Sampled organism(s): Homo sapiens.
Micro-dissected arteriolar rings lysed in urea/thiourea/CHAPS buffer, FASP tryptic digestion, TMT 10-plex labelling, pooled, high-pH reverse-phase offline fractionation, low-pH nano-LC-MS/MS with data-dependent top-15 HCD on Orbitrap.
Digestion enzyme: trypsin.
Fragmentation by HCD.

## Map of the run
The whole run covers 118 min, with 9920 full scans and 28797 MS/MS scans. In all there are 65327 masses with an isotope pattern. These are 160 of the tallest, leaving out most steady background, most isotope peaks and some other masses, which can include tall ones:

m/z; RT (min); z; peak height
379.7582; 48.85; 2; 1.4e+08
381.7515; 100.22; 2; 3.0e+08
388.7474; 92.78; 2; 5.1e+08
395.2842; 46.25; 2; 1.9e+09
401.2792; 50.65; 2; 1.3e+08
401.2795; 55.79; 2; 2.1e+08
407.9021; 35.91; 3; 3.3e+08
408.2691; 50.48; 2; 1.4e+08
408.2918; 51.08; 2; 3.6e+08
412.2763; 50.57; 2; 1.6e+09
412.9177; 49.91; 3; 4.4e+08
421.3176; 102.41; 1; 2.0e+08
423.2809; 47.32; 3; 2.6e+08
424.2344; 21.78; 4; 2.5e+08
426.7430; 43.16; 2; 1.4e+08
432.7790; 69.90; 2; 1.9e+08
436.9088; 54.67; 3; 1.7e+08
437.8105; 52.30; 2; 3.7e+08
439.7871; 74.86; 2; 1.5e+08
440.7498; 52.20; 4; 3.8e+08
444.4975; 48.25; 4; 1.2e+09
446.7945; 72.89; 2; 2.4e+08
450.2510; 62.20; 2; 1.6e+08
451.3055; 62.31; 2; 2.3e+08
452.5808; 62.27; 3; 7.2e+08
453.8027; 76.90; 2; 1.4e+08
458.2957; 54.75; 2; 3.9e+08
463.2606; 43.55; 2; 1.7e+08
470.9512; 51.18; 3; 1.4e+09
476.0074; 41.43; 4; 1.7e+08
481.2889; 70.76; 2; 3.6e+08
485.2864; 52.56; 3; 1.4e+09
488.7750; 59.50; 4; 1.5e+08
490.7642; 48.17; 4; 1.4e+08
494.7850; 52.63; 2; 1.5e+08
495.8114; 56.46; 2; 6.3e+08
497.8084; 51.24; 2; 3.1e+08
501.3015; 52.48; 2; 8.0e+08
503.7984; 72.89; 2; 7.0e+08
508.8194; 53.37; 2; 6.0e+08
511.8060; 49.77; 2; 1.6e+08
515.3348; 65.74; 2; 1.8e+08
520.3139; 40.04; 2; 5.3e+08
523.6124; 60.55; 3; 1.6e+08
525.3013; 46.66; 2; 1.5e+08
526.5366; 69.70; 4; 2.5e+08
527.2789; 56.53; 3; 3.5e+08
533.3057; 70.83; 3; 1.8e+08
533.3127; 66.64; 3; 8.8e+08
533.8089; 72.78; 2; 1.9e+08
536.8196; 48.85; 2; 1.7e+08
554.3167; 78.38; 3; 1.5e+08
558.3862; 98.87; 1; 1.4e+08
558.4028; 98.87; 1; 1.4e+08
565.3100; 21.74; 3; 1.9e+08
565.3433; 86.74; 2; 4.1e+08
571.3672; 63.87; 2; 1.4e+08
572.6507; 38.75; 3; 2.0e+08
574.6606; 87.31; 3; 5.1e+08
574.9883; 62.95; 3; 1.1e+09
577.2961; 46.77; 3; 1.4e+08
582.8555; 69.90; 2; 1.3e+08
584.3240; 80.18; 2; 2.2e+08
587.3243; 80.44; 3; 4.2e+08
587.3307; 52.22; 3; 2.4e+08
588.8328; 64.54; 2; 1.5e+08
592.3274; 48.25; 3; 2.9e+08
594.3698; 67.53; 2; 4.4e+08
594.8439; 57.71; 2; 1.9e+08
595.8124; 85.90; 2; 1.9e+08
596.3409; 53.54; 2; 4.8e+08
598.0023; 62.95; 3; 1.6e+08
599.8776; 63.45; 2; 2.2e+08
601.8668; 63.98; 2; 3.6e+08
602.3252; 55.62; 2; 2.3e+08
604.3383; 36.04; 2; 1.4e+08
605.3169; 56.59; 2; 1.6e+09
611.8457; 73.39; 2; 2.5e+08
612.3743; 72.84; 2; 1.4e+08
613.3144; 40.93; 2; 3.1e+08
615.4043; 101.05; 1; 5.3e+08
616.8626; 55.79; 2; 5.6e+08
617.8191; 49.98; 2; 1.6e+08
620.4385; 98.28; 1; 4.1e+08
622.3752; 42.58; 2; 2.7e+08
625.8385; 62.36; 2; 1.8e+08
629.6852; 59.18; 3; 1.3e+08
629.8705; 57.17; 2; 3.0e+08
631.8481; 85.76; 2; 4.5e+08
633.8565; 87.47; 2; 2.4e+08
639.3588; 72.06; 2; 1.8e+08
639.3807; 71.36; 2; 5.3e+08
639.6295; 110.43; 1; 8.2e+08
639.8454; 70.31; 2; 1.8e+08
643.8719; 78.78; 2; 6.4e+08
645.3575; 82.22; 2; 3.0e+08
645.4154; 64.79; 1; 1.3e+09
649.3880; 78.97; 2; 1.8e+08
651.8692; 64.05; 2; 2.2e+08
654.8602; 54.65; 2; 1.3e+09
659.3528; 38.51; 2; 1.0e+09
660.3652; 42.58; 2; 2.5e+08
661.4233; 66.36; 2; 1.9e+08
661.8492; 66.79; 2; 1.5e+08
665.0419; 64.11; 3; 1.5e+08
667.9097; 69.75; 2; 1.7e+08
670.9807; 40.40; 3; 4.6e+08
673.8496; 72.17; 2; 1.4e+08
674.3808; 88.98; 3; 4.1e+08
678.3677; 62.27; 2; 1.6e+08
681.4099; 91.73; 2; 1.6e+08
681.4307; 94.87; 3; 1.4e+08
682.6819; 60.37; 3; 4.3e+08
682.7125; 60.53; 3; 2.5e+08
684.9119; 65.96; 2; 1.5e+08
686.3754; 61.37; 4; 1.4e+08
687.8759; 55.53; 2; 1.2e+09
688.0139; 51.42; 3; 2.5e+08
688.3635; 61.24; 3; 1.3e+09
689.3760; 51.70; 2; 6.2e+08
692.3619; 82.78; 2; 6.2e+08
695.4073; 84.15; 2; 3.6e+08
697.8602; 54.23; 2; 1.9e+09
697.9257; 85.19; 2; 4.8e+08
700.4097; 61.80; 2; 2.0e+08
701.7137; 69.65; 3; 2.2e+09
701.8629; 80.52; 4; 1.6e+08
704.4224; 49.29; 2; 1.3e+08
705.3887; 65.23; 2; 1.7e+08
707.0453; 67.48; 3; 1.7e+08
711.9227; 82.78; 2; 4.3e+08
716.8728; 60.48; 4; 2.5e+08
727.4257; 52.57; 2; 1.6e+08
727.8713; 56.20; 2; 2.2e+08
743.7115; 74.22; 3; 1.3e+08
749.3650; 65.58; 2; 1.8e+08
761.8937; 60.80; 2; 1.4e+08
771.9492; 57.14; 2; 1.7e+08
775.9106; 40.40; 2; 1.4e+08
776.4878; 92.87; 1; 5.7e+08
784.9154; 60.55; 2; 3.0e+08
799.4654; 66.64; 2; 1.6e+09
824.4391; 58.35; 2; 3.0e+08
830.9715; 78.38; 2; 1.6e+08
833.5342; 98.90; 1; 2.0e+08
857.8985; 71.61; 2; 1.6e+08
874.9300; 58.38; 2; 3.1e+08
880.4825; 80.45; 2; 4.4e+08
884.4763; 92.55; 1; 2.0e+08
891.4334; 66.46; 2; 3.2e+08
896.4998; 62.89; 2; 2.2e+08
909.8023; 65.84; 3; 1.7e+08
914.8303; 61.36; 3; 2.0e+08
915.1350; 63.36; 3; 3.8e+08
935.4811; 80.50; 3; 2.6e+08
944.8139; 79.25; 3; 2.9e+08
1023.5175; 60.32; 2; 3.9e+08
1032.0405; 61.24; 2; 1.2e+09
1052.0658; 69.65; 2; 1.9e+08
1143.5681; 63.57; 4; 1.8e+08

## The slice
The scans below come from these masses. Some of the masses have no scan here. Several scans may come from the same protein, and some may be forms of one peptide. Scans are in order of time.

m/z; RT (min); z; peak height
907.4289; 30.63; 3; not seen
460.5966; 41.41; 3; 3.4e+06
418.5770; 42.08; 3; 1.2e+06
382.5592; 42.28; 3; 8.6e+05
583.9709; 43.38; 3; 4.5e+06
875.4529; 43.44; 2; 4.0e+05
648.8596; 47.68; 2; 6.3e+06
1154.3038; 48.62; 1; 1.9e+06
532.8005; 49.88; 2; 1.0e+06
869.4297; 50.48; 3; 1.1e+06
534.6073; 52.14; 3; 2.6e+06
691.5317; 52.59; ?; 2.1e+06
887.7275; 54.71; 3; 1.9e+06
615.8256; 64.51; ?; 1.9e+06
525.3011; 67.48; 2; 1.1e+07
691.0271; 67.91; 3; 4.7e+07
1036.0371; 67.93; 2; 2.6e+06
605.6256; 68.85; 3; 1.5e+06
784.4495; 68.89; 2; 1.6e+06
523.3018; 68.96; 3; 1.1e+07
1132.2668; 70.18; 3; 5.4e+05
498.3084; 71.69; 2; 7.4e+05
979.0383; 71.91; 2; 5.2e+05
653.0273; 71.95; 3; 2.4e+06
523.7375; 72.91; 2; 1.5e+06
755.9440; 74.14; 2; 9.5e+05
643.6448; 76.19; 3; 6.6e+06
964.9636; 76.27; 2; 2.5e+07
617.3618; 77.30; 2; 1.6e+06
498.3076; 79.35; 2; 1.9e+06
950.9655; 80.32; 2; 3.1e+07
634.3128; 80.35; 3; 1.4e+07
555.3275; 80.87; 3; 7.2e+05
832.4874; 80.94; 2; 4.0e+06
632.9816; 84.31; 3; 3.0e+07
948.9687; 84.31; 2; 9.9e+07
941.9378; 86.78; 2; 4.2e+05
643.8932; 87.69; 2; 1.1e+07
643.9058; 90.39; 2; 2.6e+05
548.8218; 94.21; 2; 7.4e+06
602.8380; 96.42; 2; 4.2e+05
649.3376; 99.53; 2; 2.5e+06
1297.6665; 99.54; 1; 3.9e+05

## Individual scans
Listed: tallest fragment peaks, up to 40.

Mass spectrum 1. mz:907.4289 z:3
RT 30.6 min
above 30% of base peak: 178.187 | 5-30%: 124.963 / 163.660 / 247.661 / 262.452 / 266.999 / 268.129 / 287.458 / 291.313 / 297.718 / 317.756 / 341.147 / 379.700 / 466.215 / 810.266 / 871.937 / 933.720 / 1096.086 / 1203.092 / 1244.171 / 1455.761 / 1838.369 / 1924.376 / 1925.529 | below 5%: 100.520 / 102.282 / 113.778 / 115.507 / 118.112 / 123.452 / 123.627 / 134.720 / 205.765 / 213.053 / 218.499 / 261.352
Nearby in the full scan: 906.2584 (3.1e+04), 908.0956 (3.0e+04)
Possible identities: unknown

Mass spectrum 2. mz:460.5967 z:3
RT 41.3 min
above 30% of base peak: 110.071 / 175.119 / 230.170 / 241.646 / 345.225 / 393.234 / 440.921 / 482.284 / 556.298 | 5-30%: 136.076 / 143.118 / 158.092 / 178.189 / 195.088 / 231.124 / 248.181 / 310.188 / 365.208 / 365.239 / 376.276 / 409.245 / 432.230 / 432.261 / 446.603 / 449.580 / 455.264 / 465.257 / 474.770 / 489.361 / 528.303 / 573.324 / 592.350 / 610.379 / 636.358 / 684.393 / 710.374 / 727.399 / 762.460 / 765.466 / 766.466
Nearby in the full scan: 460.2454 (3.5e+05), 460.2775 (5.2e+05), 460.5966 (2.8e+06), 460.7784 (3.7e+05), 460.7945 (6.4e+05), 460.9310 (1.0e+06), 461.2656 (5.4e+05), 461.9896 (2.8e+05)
Possible identities: unknown

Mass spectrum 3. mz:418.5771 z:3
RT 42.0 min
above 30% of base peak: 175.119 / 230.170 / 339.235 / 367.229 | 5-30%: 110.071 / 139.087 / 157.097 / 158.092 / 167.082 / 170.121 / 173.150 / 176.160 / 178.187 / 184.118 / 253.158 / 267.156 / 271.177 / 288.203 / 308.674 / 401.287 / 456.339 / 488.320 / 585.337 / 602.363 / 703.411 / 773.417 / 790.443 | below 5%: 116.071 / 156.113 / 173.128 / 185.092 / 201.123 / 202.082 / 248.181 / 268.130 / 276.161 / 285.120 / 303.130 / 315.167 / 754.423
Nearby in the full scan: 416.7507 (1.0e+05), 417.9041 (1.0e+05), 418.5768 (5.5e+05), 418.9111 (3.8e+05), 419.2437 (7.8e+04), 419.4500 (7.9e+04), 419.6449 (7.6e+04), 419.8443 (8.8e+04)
Possible identities:
* [TMT6plex]-HPSTNSLLR (0.99)
Source protein: NADH dehydrogenase [ubiquinone] 1 alpha subcomplex assembly factor 4 (NDUFAF4, Q9P032)
Annotation: b1 367.229, tag ion 230.170, a1 339.235, y1 175.119, y4 488.320, y7 790.443, y5 602.363, y6 703.411, b3-H2O++ 267.156, y2-NH3 271.177, y2 288.203, internal PS-CO 157.097, b1++ 184.118, y1-NH3 158.092, immonium H 110.071, y3 401.287, internal PS-H2O 167.082, y7-NH3 773.417, y5-NH3 585.337, internal PS 185.092, internal STN-H2O 285.120, internal STN 303.130, internal SL-CO 173.128, internal NS 202.082, internal NSL 315.167, b3++ 276.161, internal SL 201.123

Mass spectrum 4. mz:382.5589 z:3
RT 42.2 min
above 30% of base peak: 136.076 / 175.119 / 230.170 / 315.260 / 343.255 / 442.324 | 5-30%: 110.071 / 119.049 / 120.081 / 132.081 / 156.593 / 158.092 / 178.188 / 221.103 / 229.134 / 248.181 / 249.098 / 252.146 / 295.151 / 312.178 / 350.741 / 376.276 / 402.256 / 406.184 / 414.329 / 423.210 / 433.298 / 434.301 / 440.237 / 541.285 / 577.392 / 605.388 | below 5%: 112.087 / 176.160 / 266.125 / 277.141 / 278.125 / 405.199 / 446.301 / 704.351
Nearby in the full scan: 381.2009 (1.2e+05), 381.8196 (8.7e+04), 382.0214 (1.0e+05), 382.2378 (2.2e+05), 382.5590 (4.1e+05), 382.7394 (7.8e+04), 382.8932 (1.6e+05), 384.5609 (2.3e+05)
Possible identities:
* [TMT6plex]-LVYTQHR (0.99)
Source protein: WD repeat-containing protein 81 (WDR81, Q562E7)
Annotation: b1 343.255, immonium Y 136.076, b2 442.324, tag ion 230.170, y1 175.119, a1 315.260, immonium H 110.071, a2 414.329, y4 541.285, y2 312.178, y3 440.237, y3-NH3 423.210, y1-NH3 158.092, y2-NH3 295.151, b3 605.388, y2++ 156.593, a3 577.392, y5 704.351, internal QH 266.125, immonium R-NH3 112.087

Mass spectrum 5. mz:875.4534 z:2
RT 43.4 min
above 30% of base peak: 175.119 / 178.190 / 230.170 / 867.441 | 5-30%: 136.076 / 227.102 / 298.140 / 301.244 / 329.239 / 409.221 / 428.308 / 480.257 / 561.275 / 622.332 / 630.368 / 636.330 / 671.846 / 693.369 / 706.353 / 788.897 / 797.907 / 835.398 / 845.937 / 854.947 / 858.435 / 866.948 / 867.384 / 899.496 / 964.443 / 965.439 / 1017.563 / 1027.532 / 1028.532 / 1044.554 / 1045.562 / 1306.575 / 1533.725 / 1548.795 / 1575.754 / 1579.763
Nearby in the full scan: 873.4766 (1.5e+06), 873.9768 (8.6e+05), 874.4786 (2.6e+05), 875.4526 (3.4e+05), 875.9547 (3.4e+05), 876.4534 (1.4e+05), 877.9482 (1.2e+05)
Possible identities:
* [TMT6plex]-VVSDREEPEAAYR (0.99)
Source protein: Chondroitin sulfate proteoglycan 4 (CSPG4, Q6UVK1)
Annotation: y1 175.119, tag ion 230.170, y6 706.353, b1 329.239, y4 480.257, b4 630.368, a1 301.244, b2 428.308, immonium Y 136.076, p-NH3++ 866.948, b7 isotope 1045.562, b7 1044.554, b7-NH3 1027.532, internal PEA 298.140, y7 835.398, y3 409.221, y8 isotope 965.439, y8 964.443

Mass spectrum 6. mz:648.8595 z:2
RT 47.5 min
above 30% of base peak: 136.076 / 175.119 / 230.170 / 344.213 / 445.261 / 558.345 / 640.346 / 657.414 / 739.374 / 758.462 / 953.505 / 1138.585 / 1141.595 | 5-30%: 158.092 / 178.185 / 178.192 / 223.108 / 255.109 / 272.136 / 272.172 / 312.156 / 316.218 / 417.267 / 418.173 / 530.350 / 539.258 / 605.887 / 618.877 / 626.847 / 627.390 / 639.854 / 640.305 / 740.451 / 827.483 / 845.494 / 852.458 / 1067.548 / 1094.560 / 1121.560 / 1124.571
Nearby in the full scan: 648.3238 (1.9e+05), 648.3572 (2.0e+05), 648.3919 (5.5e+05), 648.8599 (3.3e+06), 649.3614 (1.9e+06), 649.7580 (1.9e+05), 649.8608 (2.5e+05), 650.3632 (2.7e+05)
Possible identities:
* [TMT6plex]-NTIVTSYNR (0.99)
Source protein: Aconitate hydratase, mitochondrial (ACO2, Q99798)
Annotation: b3 558.345, y1 175.119, tag ion 230.170, b2 445.261, b4 657.414, immonium Y 136.076, p-NH3++ 640.346, b1 344.213, b5 758.462, y8 953.505, y6 739.374, y2-NH3 272.136, p-H2O++ 639.854, b6 845.494, b6-H2O 827.483, y7 852.458, y5 640.305, a2 417.267, y1-NH3 158.092, a1 316.218, a3 530.350, b5-H2O 740.451, y4 539.258

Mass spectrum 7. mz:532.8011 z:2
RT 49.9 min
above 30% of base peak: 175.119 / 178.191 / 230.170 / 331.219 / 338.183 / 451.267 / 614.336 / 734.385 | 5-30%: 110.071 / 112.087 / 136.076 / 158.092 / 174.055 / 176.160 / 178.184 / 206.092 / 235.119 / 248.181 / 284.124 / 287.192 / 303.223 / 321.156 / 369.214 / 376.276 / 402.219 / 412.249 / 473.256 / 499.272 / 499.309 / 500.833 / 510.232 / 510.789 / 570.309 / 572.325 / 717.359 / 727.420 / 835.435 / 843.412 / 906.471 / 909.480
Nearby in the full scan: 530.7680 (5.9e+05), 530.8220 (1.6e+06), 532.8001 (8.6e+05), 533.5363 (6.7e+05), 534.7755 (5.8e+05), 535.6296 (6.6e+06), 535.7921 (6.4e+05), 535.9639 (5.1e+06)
Possible identities:
* [TMT6plex]-TPADIYR (0.95)
Source protein: Unconventional prefoldin RPB5 interactor 1 (URI1, O94763)
Annotation: b4 614.336, y1 175.119, y3 451.267, tag ion 230.170, y6 734.385, y2 338.183, b1 331.219, immonium Y 136.076, y2-NH3 321.156, b5 727.420, a1 303.223, internal PAD 284.124, y1-NH3 158.092, y6-NH3 717.359, b3 499.309, immonium R-NH3 112.087

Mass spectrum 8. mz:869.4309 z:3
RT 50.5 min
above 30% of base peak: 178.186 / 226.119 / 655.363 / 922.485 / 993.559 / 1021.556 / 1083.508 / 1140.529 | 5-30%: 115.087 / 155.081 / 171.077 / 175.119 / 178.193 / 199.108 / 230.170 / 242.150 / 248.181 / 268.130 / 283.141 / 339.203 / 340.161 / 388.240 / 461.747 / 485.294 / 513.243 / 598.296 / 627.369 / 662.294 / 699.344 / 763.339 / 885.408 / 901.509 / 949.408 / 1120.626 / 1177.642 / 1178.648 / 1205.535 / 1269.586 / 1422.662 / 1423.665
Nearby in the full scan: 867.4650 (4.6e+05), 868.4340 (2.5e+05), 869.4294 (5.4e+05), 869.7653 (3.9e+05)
Possible identities:
* [TMT6plex]-TGPP[Oxidation]GPP[Oxidation]GVVGPQGPTGETGPM[Oxidation]GER (0.30)
* [TMT6plex]-TGPP[Oxidation]GPP[Oxidation]GVVGPQGPTGETGP[Oxidation]MGER (0.10)
Localization is not certain.
Source protein: Collagen alpha-1(V) chain (COL5A1, P20908), if the peptide is right
Annotation (best match): b5 655.363, b9 1021.556, a9 993.559, y11-CH4SO 1083.508, y12-CH4SO 1140.529, b8 922.485, y7-CH4SO 699.344, tag ion 230.170, y9-CH4SO 885.408, y1 175.119, internal GPP[Oxidation] 268.130, b2 388.240, b10 1120.626, y6-CH4SO 598.296, b11 isotope 1178.648, b11 1177.642, internal GPQG 340.161, y6 662.294, y9 949.408, a5 627.369, internal GPQ 283.141, y15-CH4SO isotope 1423.665, b3 485.294, y15-CH4SO 1422.662, y7 763.339

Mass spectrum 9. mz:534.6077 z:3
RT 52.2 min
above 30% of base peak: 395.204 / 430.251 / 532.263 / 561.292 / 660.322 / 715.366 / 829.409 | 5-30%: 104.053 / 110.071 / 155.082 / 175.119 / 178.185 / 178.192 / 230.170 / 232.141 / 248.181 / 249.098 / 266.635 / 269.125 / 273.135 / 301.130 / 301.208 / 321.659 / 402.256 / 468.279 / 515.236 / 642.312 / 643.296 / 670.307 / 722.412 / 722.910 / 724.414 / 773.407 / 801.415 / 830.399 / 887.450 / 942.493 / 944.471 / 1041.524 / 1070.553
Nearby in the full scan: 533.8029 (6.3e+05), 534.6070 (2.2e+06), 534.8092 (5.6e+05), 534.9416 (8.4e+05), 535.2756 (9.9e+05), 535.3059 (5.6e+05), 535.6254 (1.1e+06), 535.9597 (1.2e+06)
Possible identities:
* [TMT6plex]-AEMPGNLQHYGR (0.99)
Source protein: Vacuolar fusion protein CCZ1 homolog (CCZ1, P86791)
Annotation: b3 561.292, b2 430.251, y4 532.263, b6 829.409, y3 395.204, b5 715.366, y5 660.322, immonium H 110.071, y1 175.119, y5-NH3 643.296, y4++ 266.635, y2 232.141, internal PGN 269.125, tag ion 230.170, a6 801.415, b1 301.208, y6 773.407, y9 1041.524, a2 402.256, y8 944.471, internal HY 301.130, y4-NH3 515.236, b7 942.493, immonium M 104.053, b8 1070.553, internal HY-CO 273.135, y7 887.450, internal PG 155.082

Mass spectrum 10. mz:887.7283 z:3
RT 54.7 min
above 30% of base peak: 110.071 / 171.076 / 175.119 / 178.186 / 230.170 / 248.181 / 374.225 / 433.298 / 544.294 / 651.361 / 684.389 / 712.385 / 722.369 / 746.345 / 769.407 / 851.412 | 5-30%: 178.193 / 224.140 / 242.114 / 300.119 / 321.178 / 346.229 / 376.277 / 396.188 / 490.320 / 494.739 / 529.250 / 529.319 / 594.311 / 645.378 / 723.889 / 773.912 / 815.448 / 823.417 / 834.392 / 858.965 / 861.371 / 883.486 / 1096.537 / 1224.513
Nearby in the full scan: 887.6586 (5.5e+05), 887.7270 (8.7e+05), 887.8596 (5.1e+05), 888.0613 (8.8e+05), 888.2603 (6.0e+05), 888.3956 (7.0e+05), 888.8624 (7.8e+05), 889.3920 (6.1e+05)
Possible identities:
* [TMT6plex]-SYNQEHSQSFTFDDAQQEDR (0.90)
Source protein: Chaperone Ric-8A (RIC8A, Q9NPQ8)
Annotation: tag ion 230.170, b5 851.412, immonium H 110.071, y1 175.119, y6 746.345, b4 722.369, b6++ 494.739, b3 594.311, a5 823.417, y7 861.371, b5-NH3 834.392, y10 1224.513, b7-H2O++ 529.250

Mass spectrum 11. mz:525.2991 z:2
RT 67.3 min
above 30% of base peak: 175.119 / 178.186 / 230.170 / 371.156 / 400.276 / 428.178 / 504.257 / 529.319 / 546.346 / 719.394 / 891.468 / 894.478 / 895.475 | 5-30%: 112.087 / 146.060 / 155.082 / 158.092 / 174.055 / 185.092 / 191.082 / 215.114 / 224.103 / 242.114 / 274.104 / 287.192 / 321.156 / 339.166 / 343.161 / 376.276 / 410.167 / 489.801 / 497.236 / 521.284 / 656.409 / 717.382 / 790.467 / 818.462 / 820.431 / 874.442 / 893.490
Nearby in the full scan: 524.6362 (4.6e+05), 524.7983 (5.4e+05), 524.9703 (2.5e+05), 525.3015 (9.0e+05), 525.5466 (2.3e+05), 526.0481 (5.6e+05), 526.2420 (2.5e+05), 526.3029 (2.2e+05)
Possible identities:
* [TMT6plex]-GLEW[Trp->Kynurenin]VGR (0.90)
Source protein: Immunoglobulin heavy variable 3-15 (IGHV3-15, A0A0B4J1V0) (or a close relative)
Annotation: y1 175.119, b4 719.394, tag ion 230.170, b3 529.319, y4-NH3 504.257, b2 400.276, y1-NH3 158.092, y4 521.284, y2-NH3 215.114, b5 818.462, b1 287.192, a5 790.467, immonium R-NH3 112.087

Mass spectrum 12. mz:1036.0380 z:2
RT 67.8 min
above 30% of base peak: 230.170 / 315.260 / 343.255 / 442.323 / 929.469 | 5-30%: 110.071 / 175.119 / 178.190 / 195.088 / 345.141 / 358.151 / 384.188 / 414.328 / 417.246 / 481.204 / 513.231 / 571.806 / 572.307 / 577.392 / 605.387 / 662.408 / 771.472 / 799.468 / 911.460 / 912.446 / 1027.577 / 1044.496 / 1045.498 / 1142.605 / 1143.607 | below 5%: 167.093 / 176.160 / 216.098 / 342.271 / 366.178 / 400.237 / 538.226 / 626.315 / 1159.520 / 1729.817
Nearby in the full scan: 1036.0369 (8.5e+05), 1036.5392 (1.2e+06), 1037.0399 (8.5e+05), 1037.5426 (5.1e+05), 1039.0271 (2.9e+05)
Possible identities:
* [TMT6plex]-IVYGHLDDPASQEIER (0.99)
Source protein: Aconitate hydratase, mitochondrial (ACO2, Q99798)
Annotation: y8 929.469, tag ion 230.170, b1 343.255, a1 315.260, b2 442.323, y1 175.119, b4 662.408, b3 605.387, internal PASQE 513.231, b8++ isotope 572.307, b8 isotope 1143.607, b8++ 571.806, a5 771.472, y3 417.246, b5 799.468, b8 1142.605, a2 414.328, immonium H 110.071, y9 isotope 1045.498, y8-NH3 912.446, a3 577.392, internal YGH 358.151, b7 1027.577, internal HLDD 481.204, y9 1044.496, y8-H2O 911.460, internal PASQ 384.188, internal GH 195.088, internal SQE 345.141, internal PASQEI 626.315, y10 1159.520, internal HLD 366.178, internal GH-CO 167.093, internal SQ 216.098

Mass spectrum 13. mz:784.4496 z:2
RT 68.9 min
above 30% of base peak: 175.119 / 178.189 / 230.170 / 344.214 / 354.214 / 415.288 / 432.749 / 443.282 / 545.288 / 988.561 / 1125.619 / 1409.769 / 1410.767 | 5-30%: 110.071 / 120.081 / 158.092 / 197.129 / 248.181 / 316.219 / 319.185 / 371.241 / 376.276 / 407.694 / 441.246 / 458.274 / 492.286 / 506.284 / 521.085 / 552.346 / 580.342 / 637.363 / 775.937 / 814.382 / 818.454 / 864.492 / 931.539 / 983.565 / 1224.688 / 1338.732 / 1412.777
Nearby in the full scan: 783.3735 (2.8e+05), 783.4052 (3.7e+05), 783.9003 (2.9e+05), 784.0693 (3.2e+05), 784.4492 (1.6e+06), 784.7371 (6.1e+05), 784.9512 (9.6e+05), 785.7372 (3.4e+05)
Possible identities:
* [TMT6plex]-NVHGINFVSPVR (0.99)
Source protein: Dipeptidyl peptidase 1 (CTSC, P53634)
Annotation: b1 344.214, tag ion 230.170, y1 175.119, y9 988.561, b6++ 432.749, y10 1125.619, a2 415.288, b2 443.282, y3-NH3 354.214, immonium F 120.081, b3 580.342, b4 637.363, a1 316.219, y11 1224.688, y3 371.241, immonium H 110.071, b7++ 506.284, b6 864.492, p-NH3++ 775.937, y7 818.454, y4-NH3 441.246, a3 552.346, y1-NH3 158.092, y8 931.539, internal PV 197.129, y4 458.274

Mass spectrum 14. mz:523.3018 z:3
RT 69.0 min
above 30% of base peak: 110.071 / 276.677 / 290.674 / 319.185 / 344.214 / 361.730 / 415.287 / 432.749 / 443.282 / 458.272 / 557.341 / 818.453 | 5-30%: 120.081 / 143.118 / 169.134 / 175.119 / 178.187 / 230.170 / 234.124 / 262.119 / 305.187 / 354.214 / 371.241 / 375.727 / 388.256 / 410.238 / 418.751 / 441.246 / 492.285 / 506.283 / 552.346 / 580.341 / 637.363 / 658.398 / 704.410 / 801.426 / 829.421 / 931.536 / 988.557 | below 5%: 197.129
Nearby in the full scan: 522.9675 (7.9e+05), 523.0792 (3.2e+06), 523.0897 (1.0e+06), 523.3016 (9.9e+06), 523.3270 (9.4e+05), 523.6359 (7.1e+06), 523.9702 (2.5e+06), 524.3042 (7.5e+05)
The same neutral mass as scan 13, in a different charge state and at about the same time. Shared peaks include that scan's b6++, b7++, y1, y3, y4, y7, y8 and y9.
Possible identities:
* [TMT6plex]-NVHGINFVSPVR (0.99)
Source protein: Dipeptidyl peptidase 1 (CTSC, P53634)
Annotation: b4++ 319.185, b2 443.282, b3++ 290.674, immonium H 110.071, y7 818.453, b6++ 432.749, y4 458.272, b1 344.214, y5 557.341, a2 415.287, b4 637.363, y6 704.410, y1 175.119, y3-NH3 354.214, b3 580.341, y9 988.557, y4-NH3 441.246, y3 371.241, tag ion 230.170, b5++ 375.727, b7++ 506.283, internal NF-CO 234.124, immonium F 120.081, a3 552.346, y7-NH3 801.426, y8 931.536, internal NF 262.119, internal PV-CO 169.134, internal PV 197.129

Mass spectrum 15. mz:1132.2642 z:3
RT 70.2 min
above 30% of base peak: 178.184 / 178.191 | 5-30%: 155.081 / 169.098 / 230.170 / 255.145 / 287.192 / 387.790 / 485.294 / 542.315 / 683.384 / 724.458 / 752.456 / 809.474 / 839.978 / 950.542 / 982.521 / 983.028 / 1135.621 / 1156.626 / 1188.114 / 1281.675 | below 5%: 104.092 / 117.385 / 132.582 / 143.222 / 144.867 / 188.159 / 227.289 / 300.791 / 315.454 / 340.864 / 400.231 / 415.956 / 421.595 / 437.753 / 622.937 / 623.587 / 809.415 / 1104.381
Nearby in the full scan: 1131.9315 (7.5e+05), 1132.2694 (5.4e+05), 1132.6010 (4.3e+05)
Possible identities: none found

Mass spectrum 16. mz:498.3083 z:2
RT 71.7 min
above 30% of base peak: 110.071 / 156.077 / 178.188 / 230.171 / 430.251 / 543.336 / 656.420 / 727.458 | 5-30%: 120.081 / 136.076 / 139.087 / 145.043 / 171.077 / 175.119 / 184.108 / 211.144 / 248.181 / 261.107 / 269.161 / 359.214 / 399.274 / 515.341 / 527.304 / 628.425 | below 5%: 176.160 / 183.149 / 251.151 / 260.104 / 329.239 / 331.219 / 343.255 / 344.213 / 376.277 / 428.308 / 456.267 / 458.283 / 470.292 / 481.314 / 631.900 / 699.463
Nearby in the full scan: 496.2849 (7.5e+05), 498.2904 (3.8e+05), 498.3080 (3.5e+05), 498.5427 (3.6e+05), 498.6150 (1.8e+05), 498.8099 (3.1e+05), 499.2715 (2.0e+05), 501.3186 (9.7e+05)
Possible identities:
* [TMT6plex]-EAILAIH (0.98)
Source protein: Alpha-actinin-4 (ACTN4, O43707)
Annotation: y1 156.077, b4 656.420, b3 543.336, b5 727.458, immonium H 110.071, b2 430.251, tag ion 230.171, b1 359.214, a3 515.341, y2 269.161, a4 628.425, a5 699.463, a1 331.219, y2-H2O 251.151

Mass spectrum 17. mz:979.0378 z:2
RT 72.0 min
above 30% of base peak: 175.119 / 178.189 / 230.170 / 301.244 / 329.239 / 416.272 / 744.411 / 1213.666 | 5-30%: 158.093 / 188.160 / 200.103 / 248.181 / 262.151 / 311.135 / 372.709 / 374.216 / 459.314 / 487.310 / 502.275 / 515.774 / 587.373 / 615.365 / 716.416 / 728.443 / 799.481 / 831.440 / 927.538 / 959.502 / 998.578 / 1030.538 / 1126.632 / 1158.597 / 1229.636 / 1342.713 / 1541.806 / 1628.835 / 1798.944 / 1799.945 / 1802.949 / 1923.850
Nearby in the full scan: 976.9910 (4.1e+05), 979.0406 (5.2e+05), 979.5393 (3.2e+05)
Possible identities:
* [TMT6plex]-VSAQESQAQAILQQAR (0.99)
Source protein: Collagen alpha-1(V) chain (COL5A1, P20908)
Annotation: tag ion 230.170, a1 301.244, b1 329.239, b2 416.272, y11 1213.666, y1 175.119, b5 744.411, y15 1628.835, b3 487.310, b4 615.365, b11 1342.713, b8 1030.538, b7 959.502, y9 998.578, a3 459.314, y14 1541.806, b9 1158.597, y7 799.481, b10 1229.636, internal AQ 200.103, y1-NH3 158.093, y4 502.275, y6 728.443, y8 927.538, b6 831.440, y10 1126.632, a5 716.416, y3 374.216, a4 587.373

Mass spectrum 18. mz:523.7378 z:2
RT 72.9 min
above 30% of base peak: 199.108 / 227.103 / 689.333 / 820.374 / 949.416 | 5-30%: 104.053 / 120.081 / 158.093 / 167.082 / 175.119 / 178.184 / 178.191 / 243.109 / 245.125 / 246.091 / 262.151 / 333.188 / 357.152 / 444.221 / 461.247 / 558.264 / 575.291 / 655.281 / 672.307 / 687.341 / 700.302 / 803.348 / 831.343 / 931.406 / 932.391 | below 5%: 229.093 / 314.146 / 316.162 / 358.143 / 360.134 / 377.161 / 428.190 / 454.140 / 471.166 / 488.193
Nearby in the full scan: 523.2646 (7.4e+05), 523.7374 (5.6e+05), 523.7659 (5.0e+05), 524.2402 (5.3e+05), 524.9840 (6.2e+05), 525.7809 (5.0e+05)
Possible identities:
* [Acetyl]-M[Oxidation]QGPAGNASR (0.90)
Source protein: Store-operated calcium entry regulator STIMATE (STIMATE, Q86TL2)
Annotation: y1 175.119, y6 575.291, y3 333.188, y2 262.151, y6-NH3 558.264, y1-NH3 158.093, y2-NH3 245.125, immonium M 104.053, y3-NH3 316.162

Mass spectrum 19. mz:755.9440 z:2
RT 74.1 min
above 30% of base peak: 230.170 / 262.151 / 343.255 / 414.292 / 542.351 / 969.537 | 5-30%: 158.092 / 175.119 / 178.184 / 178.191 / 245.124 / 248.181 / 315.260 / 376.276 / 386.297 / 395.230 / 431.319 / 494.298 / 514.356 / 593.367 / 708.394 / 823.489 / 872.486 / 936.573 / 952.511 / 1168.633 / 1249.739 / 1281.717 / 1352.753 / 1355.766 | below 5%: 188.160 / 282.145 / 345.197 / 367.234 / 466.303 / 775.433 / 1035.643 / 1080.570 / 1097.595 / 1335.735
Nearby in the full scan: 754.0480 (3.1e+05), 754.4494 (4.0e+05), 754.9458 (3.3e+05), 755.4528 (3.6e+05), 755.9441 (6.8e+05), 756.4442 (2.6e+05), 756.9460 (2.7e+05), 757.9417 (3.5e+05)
Possible identities:
* [TMT6plex]-LAQPPSLVVDSR (0.99)
Source protein: E3 ubiquitin-protein ligase RNF31 (RNF31, Q96EP0)
Annotation: y2 262.151, tag ion 230.170, b3 542.351, y9 969.537, b2 414.292, b1 343.255, a1 315.260, a3 514.356, y11 1168.633, y1 175.119, y8 872.486, internal PPSLV 494.298, internal PPSL 395.230, b7 936.573, b6 823.489, a2 386.297, y1-NH3 158.092, y2-NH3 245.124, y9-NH3 952.511, internal PPSLVV 593.367, b10 1249.739, y10 1097.595, b8 1035.643, internal PPS 282.145, y7 775.433, y10-NH3 1080.570

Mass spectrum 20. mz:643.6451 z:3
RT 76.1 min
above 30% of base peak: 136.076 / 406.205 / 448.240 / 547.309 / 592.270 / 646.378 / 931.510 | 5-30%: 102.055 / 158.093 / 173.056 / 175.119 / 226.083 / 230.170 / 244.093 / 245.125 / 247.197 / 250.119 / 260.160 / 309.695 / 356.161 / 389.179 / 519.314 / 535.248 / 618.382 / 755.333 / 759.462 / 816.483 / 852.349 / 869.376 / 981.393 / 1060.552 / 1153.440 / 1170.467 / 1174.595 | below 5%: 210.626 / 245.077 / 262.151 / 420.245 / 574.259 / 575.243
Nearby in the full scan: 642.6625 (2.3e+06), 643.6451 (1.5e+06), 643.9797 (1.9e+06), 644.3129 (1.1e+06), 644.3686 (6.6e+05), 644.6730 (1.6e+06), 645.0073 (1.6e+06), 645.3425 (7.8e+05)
Possible identities:
* [TMT6plex]-W[Dioxidation]VVIGDENYGEGSSR (0.90)
Source protein: Aconitate hydratase, mitochondrial (ACO2, Q99798)
Annotation: b3 646.378, b2 547.309, y6 592.270, y4 406.205, immonium Y 136.076, b1 448.240, b6 931.510, b4 759.462, a2 519.314, y7 755.333, y1 175.119, y8 869.376, y5 535.248, a3 618.382, b7 1060.552, b5 816.483, b8 1174.595, tag ion 230.170, y11-NH3 1153.440, immonium E 102.055, y11 1170.467, y8-NH3 852.349, internal GD 173.056, y9-NH3 981.393, y1-NH3 158.093, y2-NH3 245.125, y4-NH3 389.179, internal EN-H2O 226.083, internal EN 244.093, internal DE 245.077, y6-NH3 575.243, a1 420.245, y6-H2O 574.259, y2 262.151

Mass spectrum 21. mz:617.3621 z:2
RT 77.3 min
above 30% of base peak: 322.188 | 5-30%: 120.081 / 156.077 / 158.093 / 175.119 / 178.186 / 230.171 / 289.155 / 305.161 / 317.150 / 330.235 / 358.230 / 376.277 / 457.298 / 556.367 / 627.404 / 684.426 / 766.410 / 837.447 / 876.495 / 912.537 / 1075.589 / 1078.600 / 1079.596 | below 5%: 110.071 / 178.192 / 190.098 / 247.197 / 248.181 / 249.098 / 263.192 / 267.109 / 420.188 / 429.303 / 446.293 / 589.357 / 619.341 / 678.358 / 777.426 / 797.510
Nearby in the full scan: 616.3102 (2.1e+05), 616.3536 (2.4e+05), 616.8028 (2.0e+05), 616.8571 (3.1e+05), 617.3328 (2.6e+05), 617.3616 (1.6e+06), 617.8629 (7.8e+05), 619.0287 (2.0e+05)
Possible identities:
* [TMT6plex]-QVVAGLN[Deamidated]FR (0.99)
Source protein: Kininogen-1 (KNG1, P01042)
Annotation: y2 322.188, b7 912.537, b1 358.230, tag ion 230.171, b2 457.298, y1 175.119, b3 556.367, y2-NH3 305.161, immonium F 120.081, b5 684.426, a1 330.235, b4 627.404, y8 876.495, y1-NH3 158.093, y7 777.426, a2 429.303, b6 797.510, y6 678.358, y3-NH3 420.188

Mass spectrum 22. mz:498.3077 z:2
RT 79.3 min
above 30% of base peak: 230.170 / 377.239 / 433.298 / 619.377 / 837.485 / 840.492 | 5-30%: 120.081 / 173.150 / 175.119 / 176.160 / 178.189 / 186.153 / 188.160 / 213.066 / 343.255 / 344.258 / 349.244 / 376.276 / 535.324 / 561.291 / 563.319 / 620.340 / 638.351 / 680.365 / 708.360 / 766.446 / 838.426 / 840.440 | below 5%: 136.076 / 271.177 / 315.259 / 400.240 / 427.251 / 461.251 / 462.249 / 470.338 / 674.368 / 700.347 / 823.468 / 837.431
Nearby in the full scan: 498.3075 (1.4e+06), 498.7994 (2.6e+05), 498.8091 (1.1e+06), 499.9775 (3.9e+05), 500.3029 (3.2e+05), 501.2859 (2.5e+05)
Possible identities: not identified

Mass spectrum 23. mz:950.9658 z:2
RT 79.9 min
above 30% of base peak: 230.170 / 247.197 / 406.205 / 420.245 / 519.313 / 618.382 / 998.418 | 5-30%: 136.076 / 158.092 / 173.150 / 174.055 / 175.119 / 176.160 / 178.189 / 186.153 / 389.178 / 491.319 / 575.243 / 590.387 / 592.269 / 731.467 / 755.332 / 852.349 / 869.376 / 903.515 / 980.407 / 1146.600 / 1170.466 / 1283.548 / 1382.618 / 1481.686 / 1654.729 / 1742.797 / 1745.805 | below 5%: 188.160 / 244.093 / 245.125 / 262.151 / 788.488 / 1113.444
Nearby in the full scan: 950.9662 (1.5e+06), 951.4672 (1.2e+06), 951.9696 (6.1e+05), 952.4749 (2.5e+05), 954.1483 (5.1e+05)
Against scan 20, this peptide measures about 28.00 Da lighter. Recurring here: that scan's y1, y2, y4, y6, y7, y8 and y11. Shifted by that mass: scan 20's b1 to 420.245, b2 to 519.313, b3 to 618.382, b4 to 731.467, b5 to 788.488.
Possible identities:
* [TMT6plex]-W[Trp->Kynurenin]VVIGDENYGEGSSR (0.90)
Source protein: Aconitate hydratase, mitochondrial (ACO2, Q99798)
Annotation: b1 420.245, b2 519.313, b3 618.382, y9 998.418, tag ion 230.170, y4 406.205, y11 1170.466, a2 491.319, y12 1283.548, y13 1382.618, y8 869.376, y1 175.119, b4 731.467, b6 903.515, y14 1481.686, immonium Y 136.076, y6 592.269, y7 755.332, y1-NH3 158.092, y4-NH3 389.178, a3 590.387, b8 1146.600, y9-H2O 980.407, y8-NH3 852.349, y6-NH3 575.243, y2-NH3 245.125, y2 262.151, y10 1113.444, internal EN 244.093, b5 788.488

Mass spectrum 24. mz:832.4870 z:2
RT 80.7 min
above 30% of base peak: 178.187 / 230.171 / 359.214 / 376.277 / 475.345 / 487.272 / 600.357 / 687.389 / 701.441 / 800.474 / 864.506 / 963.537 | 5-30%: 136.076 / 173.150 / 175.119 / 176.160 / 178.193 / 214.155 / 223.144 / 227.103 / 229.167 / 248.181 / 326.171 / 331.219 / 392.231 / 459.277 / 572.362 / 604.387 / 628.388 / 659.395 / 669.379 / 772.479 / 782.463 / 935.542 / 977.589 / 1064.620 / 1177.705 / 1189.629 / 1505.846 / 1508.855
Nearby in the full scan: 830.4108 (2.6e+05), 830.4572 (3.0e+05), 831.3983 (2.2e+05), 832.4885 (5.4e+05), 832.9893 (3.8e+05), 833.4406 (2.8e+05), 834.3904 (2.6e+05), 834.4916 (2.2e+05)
Possible identities:
* [TMT6plex]-EQISLYPEVK[TMT6plex] (0.99)
Source protein: NADH dehydrogenase [ubiquinone] 1 alpha subcomplex assembly factor 4 (NDUFAF4, Q9P032)
Annotation: tag ion 230.171, y4 701.441, b4 687.389, b2 487.272, y1 376.277, b5 800.474, b6 963.537, b1 359.214, b3 600.357, y2 475.345, y5 864.506, a3 572.362, a1 331.219, a2 459.277, a6 935.542, a5 772.479, b5-H2O 782.463, b4-H2O 669.379, y7 1064.620, immonium Y 136.076, y6 977.589, internal PE 227.103, a4 659.395, y3 604.387, b8 1189.629, y8 1177.705, internal PEV 326.171

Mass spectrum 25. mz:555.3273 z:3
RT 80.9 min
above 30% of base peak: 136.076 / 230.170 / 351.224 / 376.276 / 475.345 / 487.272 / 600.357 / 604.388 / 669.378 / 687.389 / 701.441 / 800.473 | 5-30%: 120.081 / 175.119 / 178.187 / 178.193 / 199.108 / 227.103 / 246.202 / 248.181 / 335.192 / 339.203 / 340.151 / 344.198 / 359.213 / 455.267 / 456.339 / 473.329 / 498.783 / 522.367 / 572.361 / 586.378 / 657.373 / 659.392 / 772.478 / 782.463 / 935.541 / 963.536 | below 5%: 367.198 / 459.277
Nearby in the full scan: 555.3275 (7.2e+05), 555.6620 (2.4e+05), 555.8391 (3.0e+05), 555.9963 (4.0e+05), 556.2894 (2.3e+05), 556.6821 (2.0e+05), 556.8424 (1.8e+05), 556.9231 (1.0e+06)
The same neutral mass as scan 24, at another charge and at about the same time. Recurring here: that scan's b3, b4, b5, b6, y1, y2, y3 and y4.
Possible identities:
* [TMT6plex]-EQISLYPEVK[TMT6plex] (0.99)
Source protein: NADH dehydrogenase [ubiquinone] 1 alpha subcomplex assembly factor 4 (NDUFAF4, Q9P032)
Annotation: b4 687.389, immonium Y 136.076, y4 701.441, y2 475.345, y1 376.276, b5 800.473, y3 604.388, b2 487.272, b4-H2O 669.378, tag ion 230.170, y4++ 351.224, b3 600.357, internal PE 227.103, internal PE-CO 199.108, b5-H2O 782.463, a5 772.478, b1 359.213, b6 963.536, a3 572.361, a6 935.541, y3-H2O 586.378, a4 659.392, a2 459.277

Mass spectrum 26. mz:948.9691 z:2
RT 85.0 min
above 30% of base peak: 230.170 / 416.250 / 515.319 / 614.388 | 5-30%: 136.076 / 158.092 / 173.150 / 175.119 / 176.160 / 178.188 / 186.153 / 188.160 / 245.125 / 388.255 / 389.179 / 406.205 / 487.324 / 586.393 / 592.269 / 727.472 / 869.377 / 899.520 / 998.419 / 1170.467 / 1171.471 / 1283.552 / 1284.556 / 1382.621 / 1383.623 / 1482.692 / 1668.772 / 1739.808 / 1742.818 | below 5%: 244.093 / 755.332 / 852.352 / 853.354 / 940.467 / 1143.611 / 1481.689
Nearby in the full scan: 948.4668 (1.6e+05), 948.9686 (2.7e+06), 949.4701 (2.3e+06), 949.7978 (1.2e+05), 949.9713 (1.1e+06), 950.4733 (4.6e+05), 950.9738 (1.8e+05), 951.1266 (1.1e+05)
Against scan 23, the neutral mass is about 3.99 Da lighter. The peaks in common include that scan's y6, y7, y8, y9, y11, y12, y13 and y14. Shifted by that mass: scan 23's b1 to 416.250, b2 to 515.319, b3 to 614.388, b4 to 727.472, b6 to 899.520.
Possible identities:
* [TMT6plex]-WVVIGDENYGEGSSR (0.99)
Source protein: Aconitate hydratase, mitochondrial (ACO2, Q99798)
Annotation: tag ion 230.170, b1 416.250, b2 515.319, b3 614.388, y4 406.205, a1 388.255, y9 998.419, y1 175.119, a2 487.324, y8 869.377, y12 1283.552, immonium Y 136.076, b4 727.472, y11 1170.467, y1-NH3 158.092, b6 899.520, y13 1382.621, y6 592.269, y2-NH3 245.125, a3 586.393, y4-NH3 389.179, internal EN 244.093, y8-NH3 isotope 853.354, y14 1481.689, y8-NH3 852.352, y7 755.332

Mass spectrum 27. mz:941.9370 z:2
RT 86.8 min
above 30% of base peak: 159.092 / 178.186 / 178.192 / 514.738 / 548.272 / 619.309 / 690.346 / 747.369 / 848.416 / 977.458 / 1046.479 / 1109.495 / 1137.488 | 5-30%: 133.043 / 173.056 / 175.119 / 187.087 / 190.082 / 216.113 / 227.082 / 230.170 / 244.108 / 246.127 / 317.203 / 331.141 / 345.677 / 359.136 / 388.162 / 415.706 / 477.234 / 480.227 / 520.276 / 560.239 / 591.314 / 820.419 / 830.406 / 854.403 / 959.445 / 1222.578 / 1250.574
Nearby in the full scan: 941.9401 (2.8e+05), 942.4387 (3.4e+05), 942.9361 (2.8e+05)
Possible identities:
* [TMT6plex]-SC[Carbamidomethyl]AAAGTEC[Carbamidomethyl]LISGWGN (0.99)
Source protein: Trypsin (P00761, Sus scrofa), a common contaminant
Annotation: immonium W 159.092, b5 690.346, b9 1137.488, b4 619.309, b8 977.458, b3 548.272, b7 848.416, b6 747.369, a9 1109.495, internal GW 244.108, tag ion 230.170, b7-H2O 830.406, a4 591.314, y2-NH3 173.056, b1 317.203, b10 1250.574, internal SGWG 388.162, y3-NH3 359.136, y2 190.082, b2 477.234, a3 520.276, immonium C(cam) 133.043, internal SGW 331.141, b8-H2O 959.445, a7 820.419, internal GW-CO 216.113, a10 1222.578

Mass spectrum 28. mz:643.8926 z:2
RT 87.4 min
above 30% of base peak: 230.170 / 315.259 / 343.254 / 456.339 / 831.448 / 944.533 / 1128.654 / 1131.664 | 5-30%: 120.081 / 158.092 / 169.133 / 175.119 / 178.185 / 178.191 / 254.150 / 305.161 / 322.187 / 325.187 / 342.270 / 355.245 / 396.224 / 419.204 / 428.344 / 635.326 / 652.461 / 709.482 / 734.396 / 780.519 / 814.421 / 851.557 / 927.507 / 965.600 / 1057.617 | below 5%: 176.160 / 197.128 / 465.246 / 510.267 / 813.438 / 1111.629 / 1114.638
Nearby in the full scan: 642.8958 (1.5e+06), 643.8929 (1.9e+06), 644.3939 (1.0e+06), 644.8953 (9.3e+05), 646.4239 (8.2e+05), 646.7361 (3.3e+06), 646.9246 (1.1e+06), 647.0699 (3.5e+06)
Possible identities:
* [TMT6plex]-ILPVGAANFR (0.99)
Source protein: Alpha-enolase (ENO1, P06733)
Annotation: y8 831.448, tag ion 230.170, b1 343.254, b2 456.339, a1 315.259, y9 944.533, y1 175.119, b5 709.482, b6 780.519, y6 635.326, y8-NH3 814.421, immonium F 120.081, b4 652.461, internal PVGAA 396.224, y1-NH3 158.092, b7 851.557, b8 965.600, a2 428.344, y7 734.396, y3-NH3 419.204, internal PVGA 325.187, y2-NH3 305.161, internal PVG 254.150, internal PV-CO 169.133, y2 322.187, y9-NH3 927.507, internal PV 197.128, internal PVGAAN 510.267

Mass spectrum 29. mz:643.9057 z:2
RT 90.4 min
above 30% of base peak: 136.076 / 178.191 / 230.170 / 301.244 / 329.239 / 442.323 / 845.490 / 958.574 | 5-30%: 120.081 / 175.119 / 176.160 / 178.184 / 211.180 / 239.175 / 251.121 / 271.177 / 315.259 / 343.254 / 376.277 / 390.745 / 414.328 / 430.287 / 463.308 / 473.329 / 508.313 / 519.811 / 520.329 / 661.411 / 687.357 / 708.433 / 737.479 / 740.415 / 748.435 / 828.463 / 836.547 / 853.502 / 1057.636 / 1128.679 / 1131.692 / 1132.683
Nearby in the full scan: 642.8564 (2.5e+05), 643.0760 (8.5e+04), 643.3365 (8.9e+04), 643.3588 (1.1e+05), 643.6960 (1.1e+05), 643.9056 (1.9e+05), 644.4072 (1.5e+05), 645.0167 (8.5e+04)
Possible identities:
* [TMT6plex]-VLPPTVYLR (0.99)
Source protein: Probable cysteine--tRNA ligase, mitochondrial (CARS2, Q9HA77)
Annotation: tag ion 230.170, y7 845.490, b1 329.239, b2 442.323, immonium Y 136.076, a1 301.244, y8 958.574, y1 175.119, y7-NH3 828.463, a2 414.328, y6 748.435, y2-NH3 271.177, b5 737.479, b6 836.547

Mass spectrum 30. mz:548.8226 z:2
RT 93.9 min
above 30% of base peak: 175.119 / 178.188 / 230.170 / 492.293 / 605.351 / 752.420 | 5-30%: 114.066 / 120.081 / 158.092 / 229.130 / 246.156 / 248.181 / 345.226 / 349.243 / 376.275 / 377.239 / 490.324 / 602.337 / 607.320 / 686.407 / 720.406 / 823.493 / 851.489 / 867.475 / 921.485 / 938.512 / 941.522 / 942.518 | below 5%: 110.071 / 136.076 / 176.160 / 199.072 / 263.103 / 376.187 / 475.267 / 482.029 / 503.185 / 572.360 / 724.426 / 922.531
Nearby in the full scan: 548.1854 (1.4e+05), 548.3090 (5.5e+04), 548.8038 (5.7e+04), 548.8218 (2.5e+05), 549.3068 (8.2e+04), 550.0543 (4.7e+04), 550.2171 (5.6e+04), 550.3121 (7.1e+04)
Possible identities:
* [TMT6plex]-FIDFVAR (0.99)
Source protein: Kininogen-1 (KNG1, P01042)
Annotation: b3 605.351, y4 492.293, b4 752.420, y1 175.119, tag ion 230.170, immonium F 120.081, b1 377.239, b5 851.489, y2-NH3 229.130, y6 720.406, y1-NH3 158.092, y5 607.320, b2 490.324, a1 349.243, y2 246.156, a5 823.493, y3 345.226, internal DF 263.103, internal IDF 376.187, b6 922.531, y4-NH3 475.267, a4 724.426

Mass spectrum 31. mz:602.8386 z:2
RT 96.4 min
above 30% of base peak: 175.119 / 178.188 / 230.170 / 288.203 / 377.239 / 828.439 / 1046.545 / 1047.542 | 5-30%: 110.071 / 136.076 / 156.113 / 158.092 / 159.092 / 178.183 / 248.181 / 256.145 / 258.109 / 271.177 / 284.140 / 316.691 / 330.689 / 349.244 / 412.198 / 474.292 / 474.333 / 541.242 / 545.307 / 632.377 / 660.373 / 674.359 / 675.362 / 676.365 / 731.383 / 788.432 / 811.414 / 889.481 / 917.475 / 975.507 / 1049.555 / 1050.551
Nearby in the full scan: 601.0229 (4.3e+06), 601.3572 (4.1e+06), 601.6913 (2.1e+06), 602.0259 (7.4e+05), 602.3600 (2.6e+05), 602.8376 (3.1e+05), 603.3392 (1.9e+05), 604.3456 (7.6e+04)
Possible identities:
* [TMT6plex]-FPWQELR (0.99)
Source protein: Endoplasmic reticulum aminopeptidase 2 (ERAP2, Q6P179)
Annotation: tag ion 230.170, y6 828.439, y2 288.203, b1 377.239, y1 175.119, a1 349.244, b3 660.373, b5 917.475, b4 788.432, internal PWQ 412.198, internal PW 284.140, internal PWQE 541.242, internal PW-CO 256.145, y6-NH3 811.414, a5 889.481, y1-NH3 158.092, a3 632.377, y2-NH3 271.177, y4 545.307, y5 731.383, b2 474.292, immonium W 159.092, internal QE 258.109

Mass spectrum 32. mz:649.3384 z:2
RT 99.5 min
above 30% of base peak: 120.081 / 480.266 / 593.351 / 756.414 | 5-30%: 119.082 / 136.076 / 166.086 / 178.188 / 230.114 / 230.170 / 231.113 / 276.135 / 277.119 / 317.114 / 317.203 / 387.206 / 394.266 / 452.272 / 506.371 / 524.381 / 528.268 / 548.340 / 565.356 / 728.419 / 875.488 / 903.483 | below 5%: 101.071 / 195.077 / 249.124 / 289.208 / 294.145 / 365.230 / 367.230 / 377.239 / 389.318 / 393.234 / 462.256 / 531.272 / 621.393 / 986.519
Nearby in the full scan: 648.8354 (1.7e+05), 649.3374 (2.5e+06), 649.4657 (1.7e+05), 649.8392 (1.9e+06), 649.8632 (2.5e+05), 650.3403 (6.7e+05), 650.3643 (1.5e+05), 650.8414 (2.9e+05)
Possible identities:
* [TMT6plex]-SYLYFTQF (0.99)
Source protein: Myeloid-derived growth factor (MYDGF, Q969H8)
Annotation: b3 593.351, b4 756.414, b2 480.266, immonium F 120.081, immonium Y 136.076, y2-H2O 276.135, a3 565.356, a4 728.419, y2-NH3 277.119, internal FT-H2O 231.113, b5 903.483, tag ion 230.170, a2 452.272, b1 317.203, internal TQ 230.114, y1 166.086, a5 875.488, immonium Q 101.071, b6-H2O 986.519, internal FT 249.124, b2-H2O 462.256, a1 289.208, y2 294.145

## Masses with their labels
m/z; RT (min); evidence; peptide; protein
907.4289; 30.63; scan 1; unknown; -
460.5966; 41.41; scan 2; unknown; -
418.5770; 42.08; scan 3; [TMT6plex]-HPSTNSLLR; NDUFAF4
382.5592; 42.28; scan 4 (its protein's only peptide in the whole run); [TMT6plex]-LVYTQHR; WDR81 (rests on one peptide)
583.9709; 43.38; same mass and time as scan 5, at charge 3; [TMT6plex]-VVSDREEPEAAYR; CSPG4
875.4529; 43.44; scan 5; [TMT6plex]-VVSDREEPEAAYR; CSPG4
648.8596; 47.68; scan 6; [TMT6plex]-NTIVTSYNR; ACO2
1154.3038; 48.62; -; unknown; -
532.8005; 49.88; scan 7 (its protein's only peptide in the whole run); [TMT6plex]-TPADIYR; URI1 (rests on one peptide)
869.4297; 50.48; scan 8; [TMT6plex]-TGPP[Oxidation]GPP[Oxidation]GVVGPQGPTGETGPM[Oxidation]GER (only a guess); COL5A1, if the peptide is right
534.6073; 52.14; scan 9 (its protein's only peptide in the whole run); [TMT6plex]-AEMPGNLQHYGR; CCZ1 (rests on one peptide)
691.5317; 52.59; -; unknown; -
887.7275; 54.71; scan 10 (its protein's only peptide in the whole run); [TMT6plex]-SYNQEHSQSFTFDDAQQEDR; RIC8A (rests on one peptide)
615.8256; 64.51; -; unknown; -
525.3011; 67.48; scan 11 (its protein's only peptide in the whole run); [TMT6plex]-GLEW[Trp->Kynurenin]VGR; IGHV3-15 (or a close relative) (rests on one peptide)
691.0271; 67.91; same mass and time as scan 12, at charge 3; [TMT6plex]-IVYGHLDDPASQEIER; ACO2
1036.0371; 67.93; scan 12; [TMT6plex]-IVYGHLDDPASQEIER; ACO2
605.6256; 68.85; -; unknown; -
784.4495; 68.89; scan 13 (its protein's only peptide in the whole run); [TMT6plex]-NVHGINFVSPVR; CTSC (rests on one peptide)
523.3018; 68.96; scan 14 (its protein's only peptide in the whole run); [TMT6plex]-NVHGINFVSPVR; CTSC (rests on one peptide)
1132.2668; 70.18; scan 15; unknown; -
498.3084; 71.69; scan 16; [TMT6plex]-EAILAIH; ACTN4
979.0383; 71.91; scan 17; [TMT6plex]-VSAQESQAQAILQQAR; COL5A1
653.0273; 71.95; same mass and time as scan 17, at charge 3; [TMT6plex]-VSAQESQAQAILQQAR; COL5A1
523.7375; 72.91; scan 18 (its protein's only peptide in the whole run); [Acetyl]-M[Oxidation]QGPAGNASR; STIMATE (rests on one peptide)
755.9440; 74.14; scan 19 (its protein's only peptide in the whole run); [TMT6plex]-LAQPPSLVVDSR; RNF31 (rests on one peptide)
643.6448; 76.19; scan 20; [TMT6plex]-W[Dioxidation]VVIGDENYGEGSSR; ACO2
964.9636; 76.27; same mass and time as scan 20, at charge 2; [TMT6plex]-W[Dioxidation]VVIGDENYGEGSSR; ACO2
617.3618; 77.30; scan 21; [TMT6plex]-QVVAGLN[Deamidated]FR; KNG1
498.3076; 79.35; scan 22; unknown; -
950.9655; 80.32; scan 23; [TMT6plex]-W[Trp->Kynurenin]VVIGDENYGEGSSR; ACO2
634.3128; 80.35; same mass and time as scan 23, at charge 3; [TMT6plex]-W[Trp->Kynurenin]VVIGDENYGEGSSR; ACO2
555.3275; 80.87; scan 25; [TMT6plex]-EQISLYPEVK[TMT6plex]; NDUFAF4
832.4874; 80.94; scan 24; [TMT6plex]-EQISLYPEVK[TMT6plex]; NDUFAF4
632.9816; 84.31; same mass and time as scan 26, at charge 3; [TMT6plex]-WVVIGDENYGEGSSR; ACO2
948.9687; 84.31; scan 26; [TMT6plex]-WVVIGDENYGEGSSR; ACO2
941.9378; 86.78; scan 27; [TMT6plex]-SC[Carbamidomethyl]AAAGTEC[Carbamidomethyl]LISGWGN; Trypsin (P00761) of Sus scrofa, a contaminant
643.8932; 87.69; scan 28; [TMT6plex]-ILPVGAANFR; ENO1
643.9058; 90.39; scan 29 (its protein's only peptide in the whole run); [TMT6plex]-VLPPTVYLR; CARS2 (rests on one peptide)
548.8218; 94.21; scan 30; [TMT6plex]-FIDFVAR; KNG1
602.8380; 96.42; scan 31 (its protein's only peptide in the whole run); [TMT6plex]-FPWQELR; ERAP2 (rests on one peptide)
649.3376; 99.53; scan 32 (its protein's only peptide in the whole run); [TMT6plex]-SYLYFTQF; MYDGF (rests on one peptide)
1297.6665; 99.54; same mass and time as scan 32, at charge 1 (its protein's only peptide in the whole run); [TMT6plex]-SYLYFTQF; MYDGF (rests on one peptide)

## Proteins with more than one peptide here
- Scans 3, 24 and 25: 2 peptides of NADH dehydrogenase [ubiquinone] 1 alpha subcomplex assembly factor 4 (NDUFAF4, Q9P032). These scans cover residues 33-51 of its 175 residues.
- Scans 6, 12, 20, 23 and 26: 3 peptides of Aconitate hydratase, mitochondrial (ACO2, Q99798). These scans cover residues 69-84, 466-474 and 657-671 of its 780 residues.
- Scans 21 and 30: 2 peptides of Kininogen-1 (KNG1, P01042). These scans cover residues 188-196 and 318-324 of its 644 residues.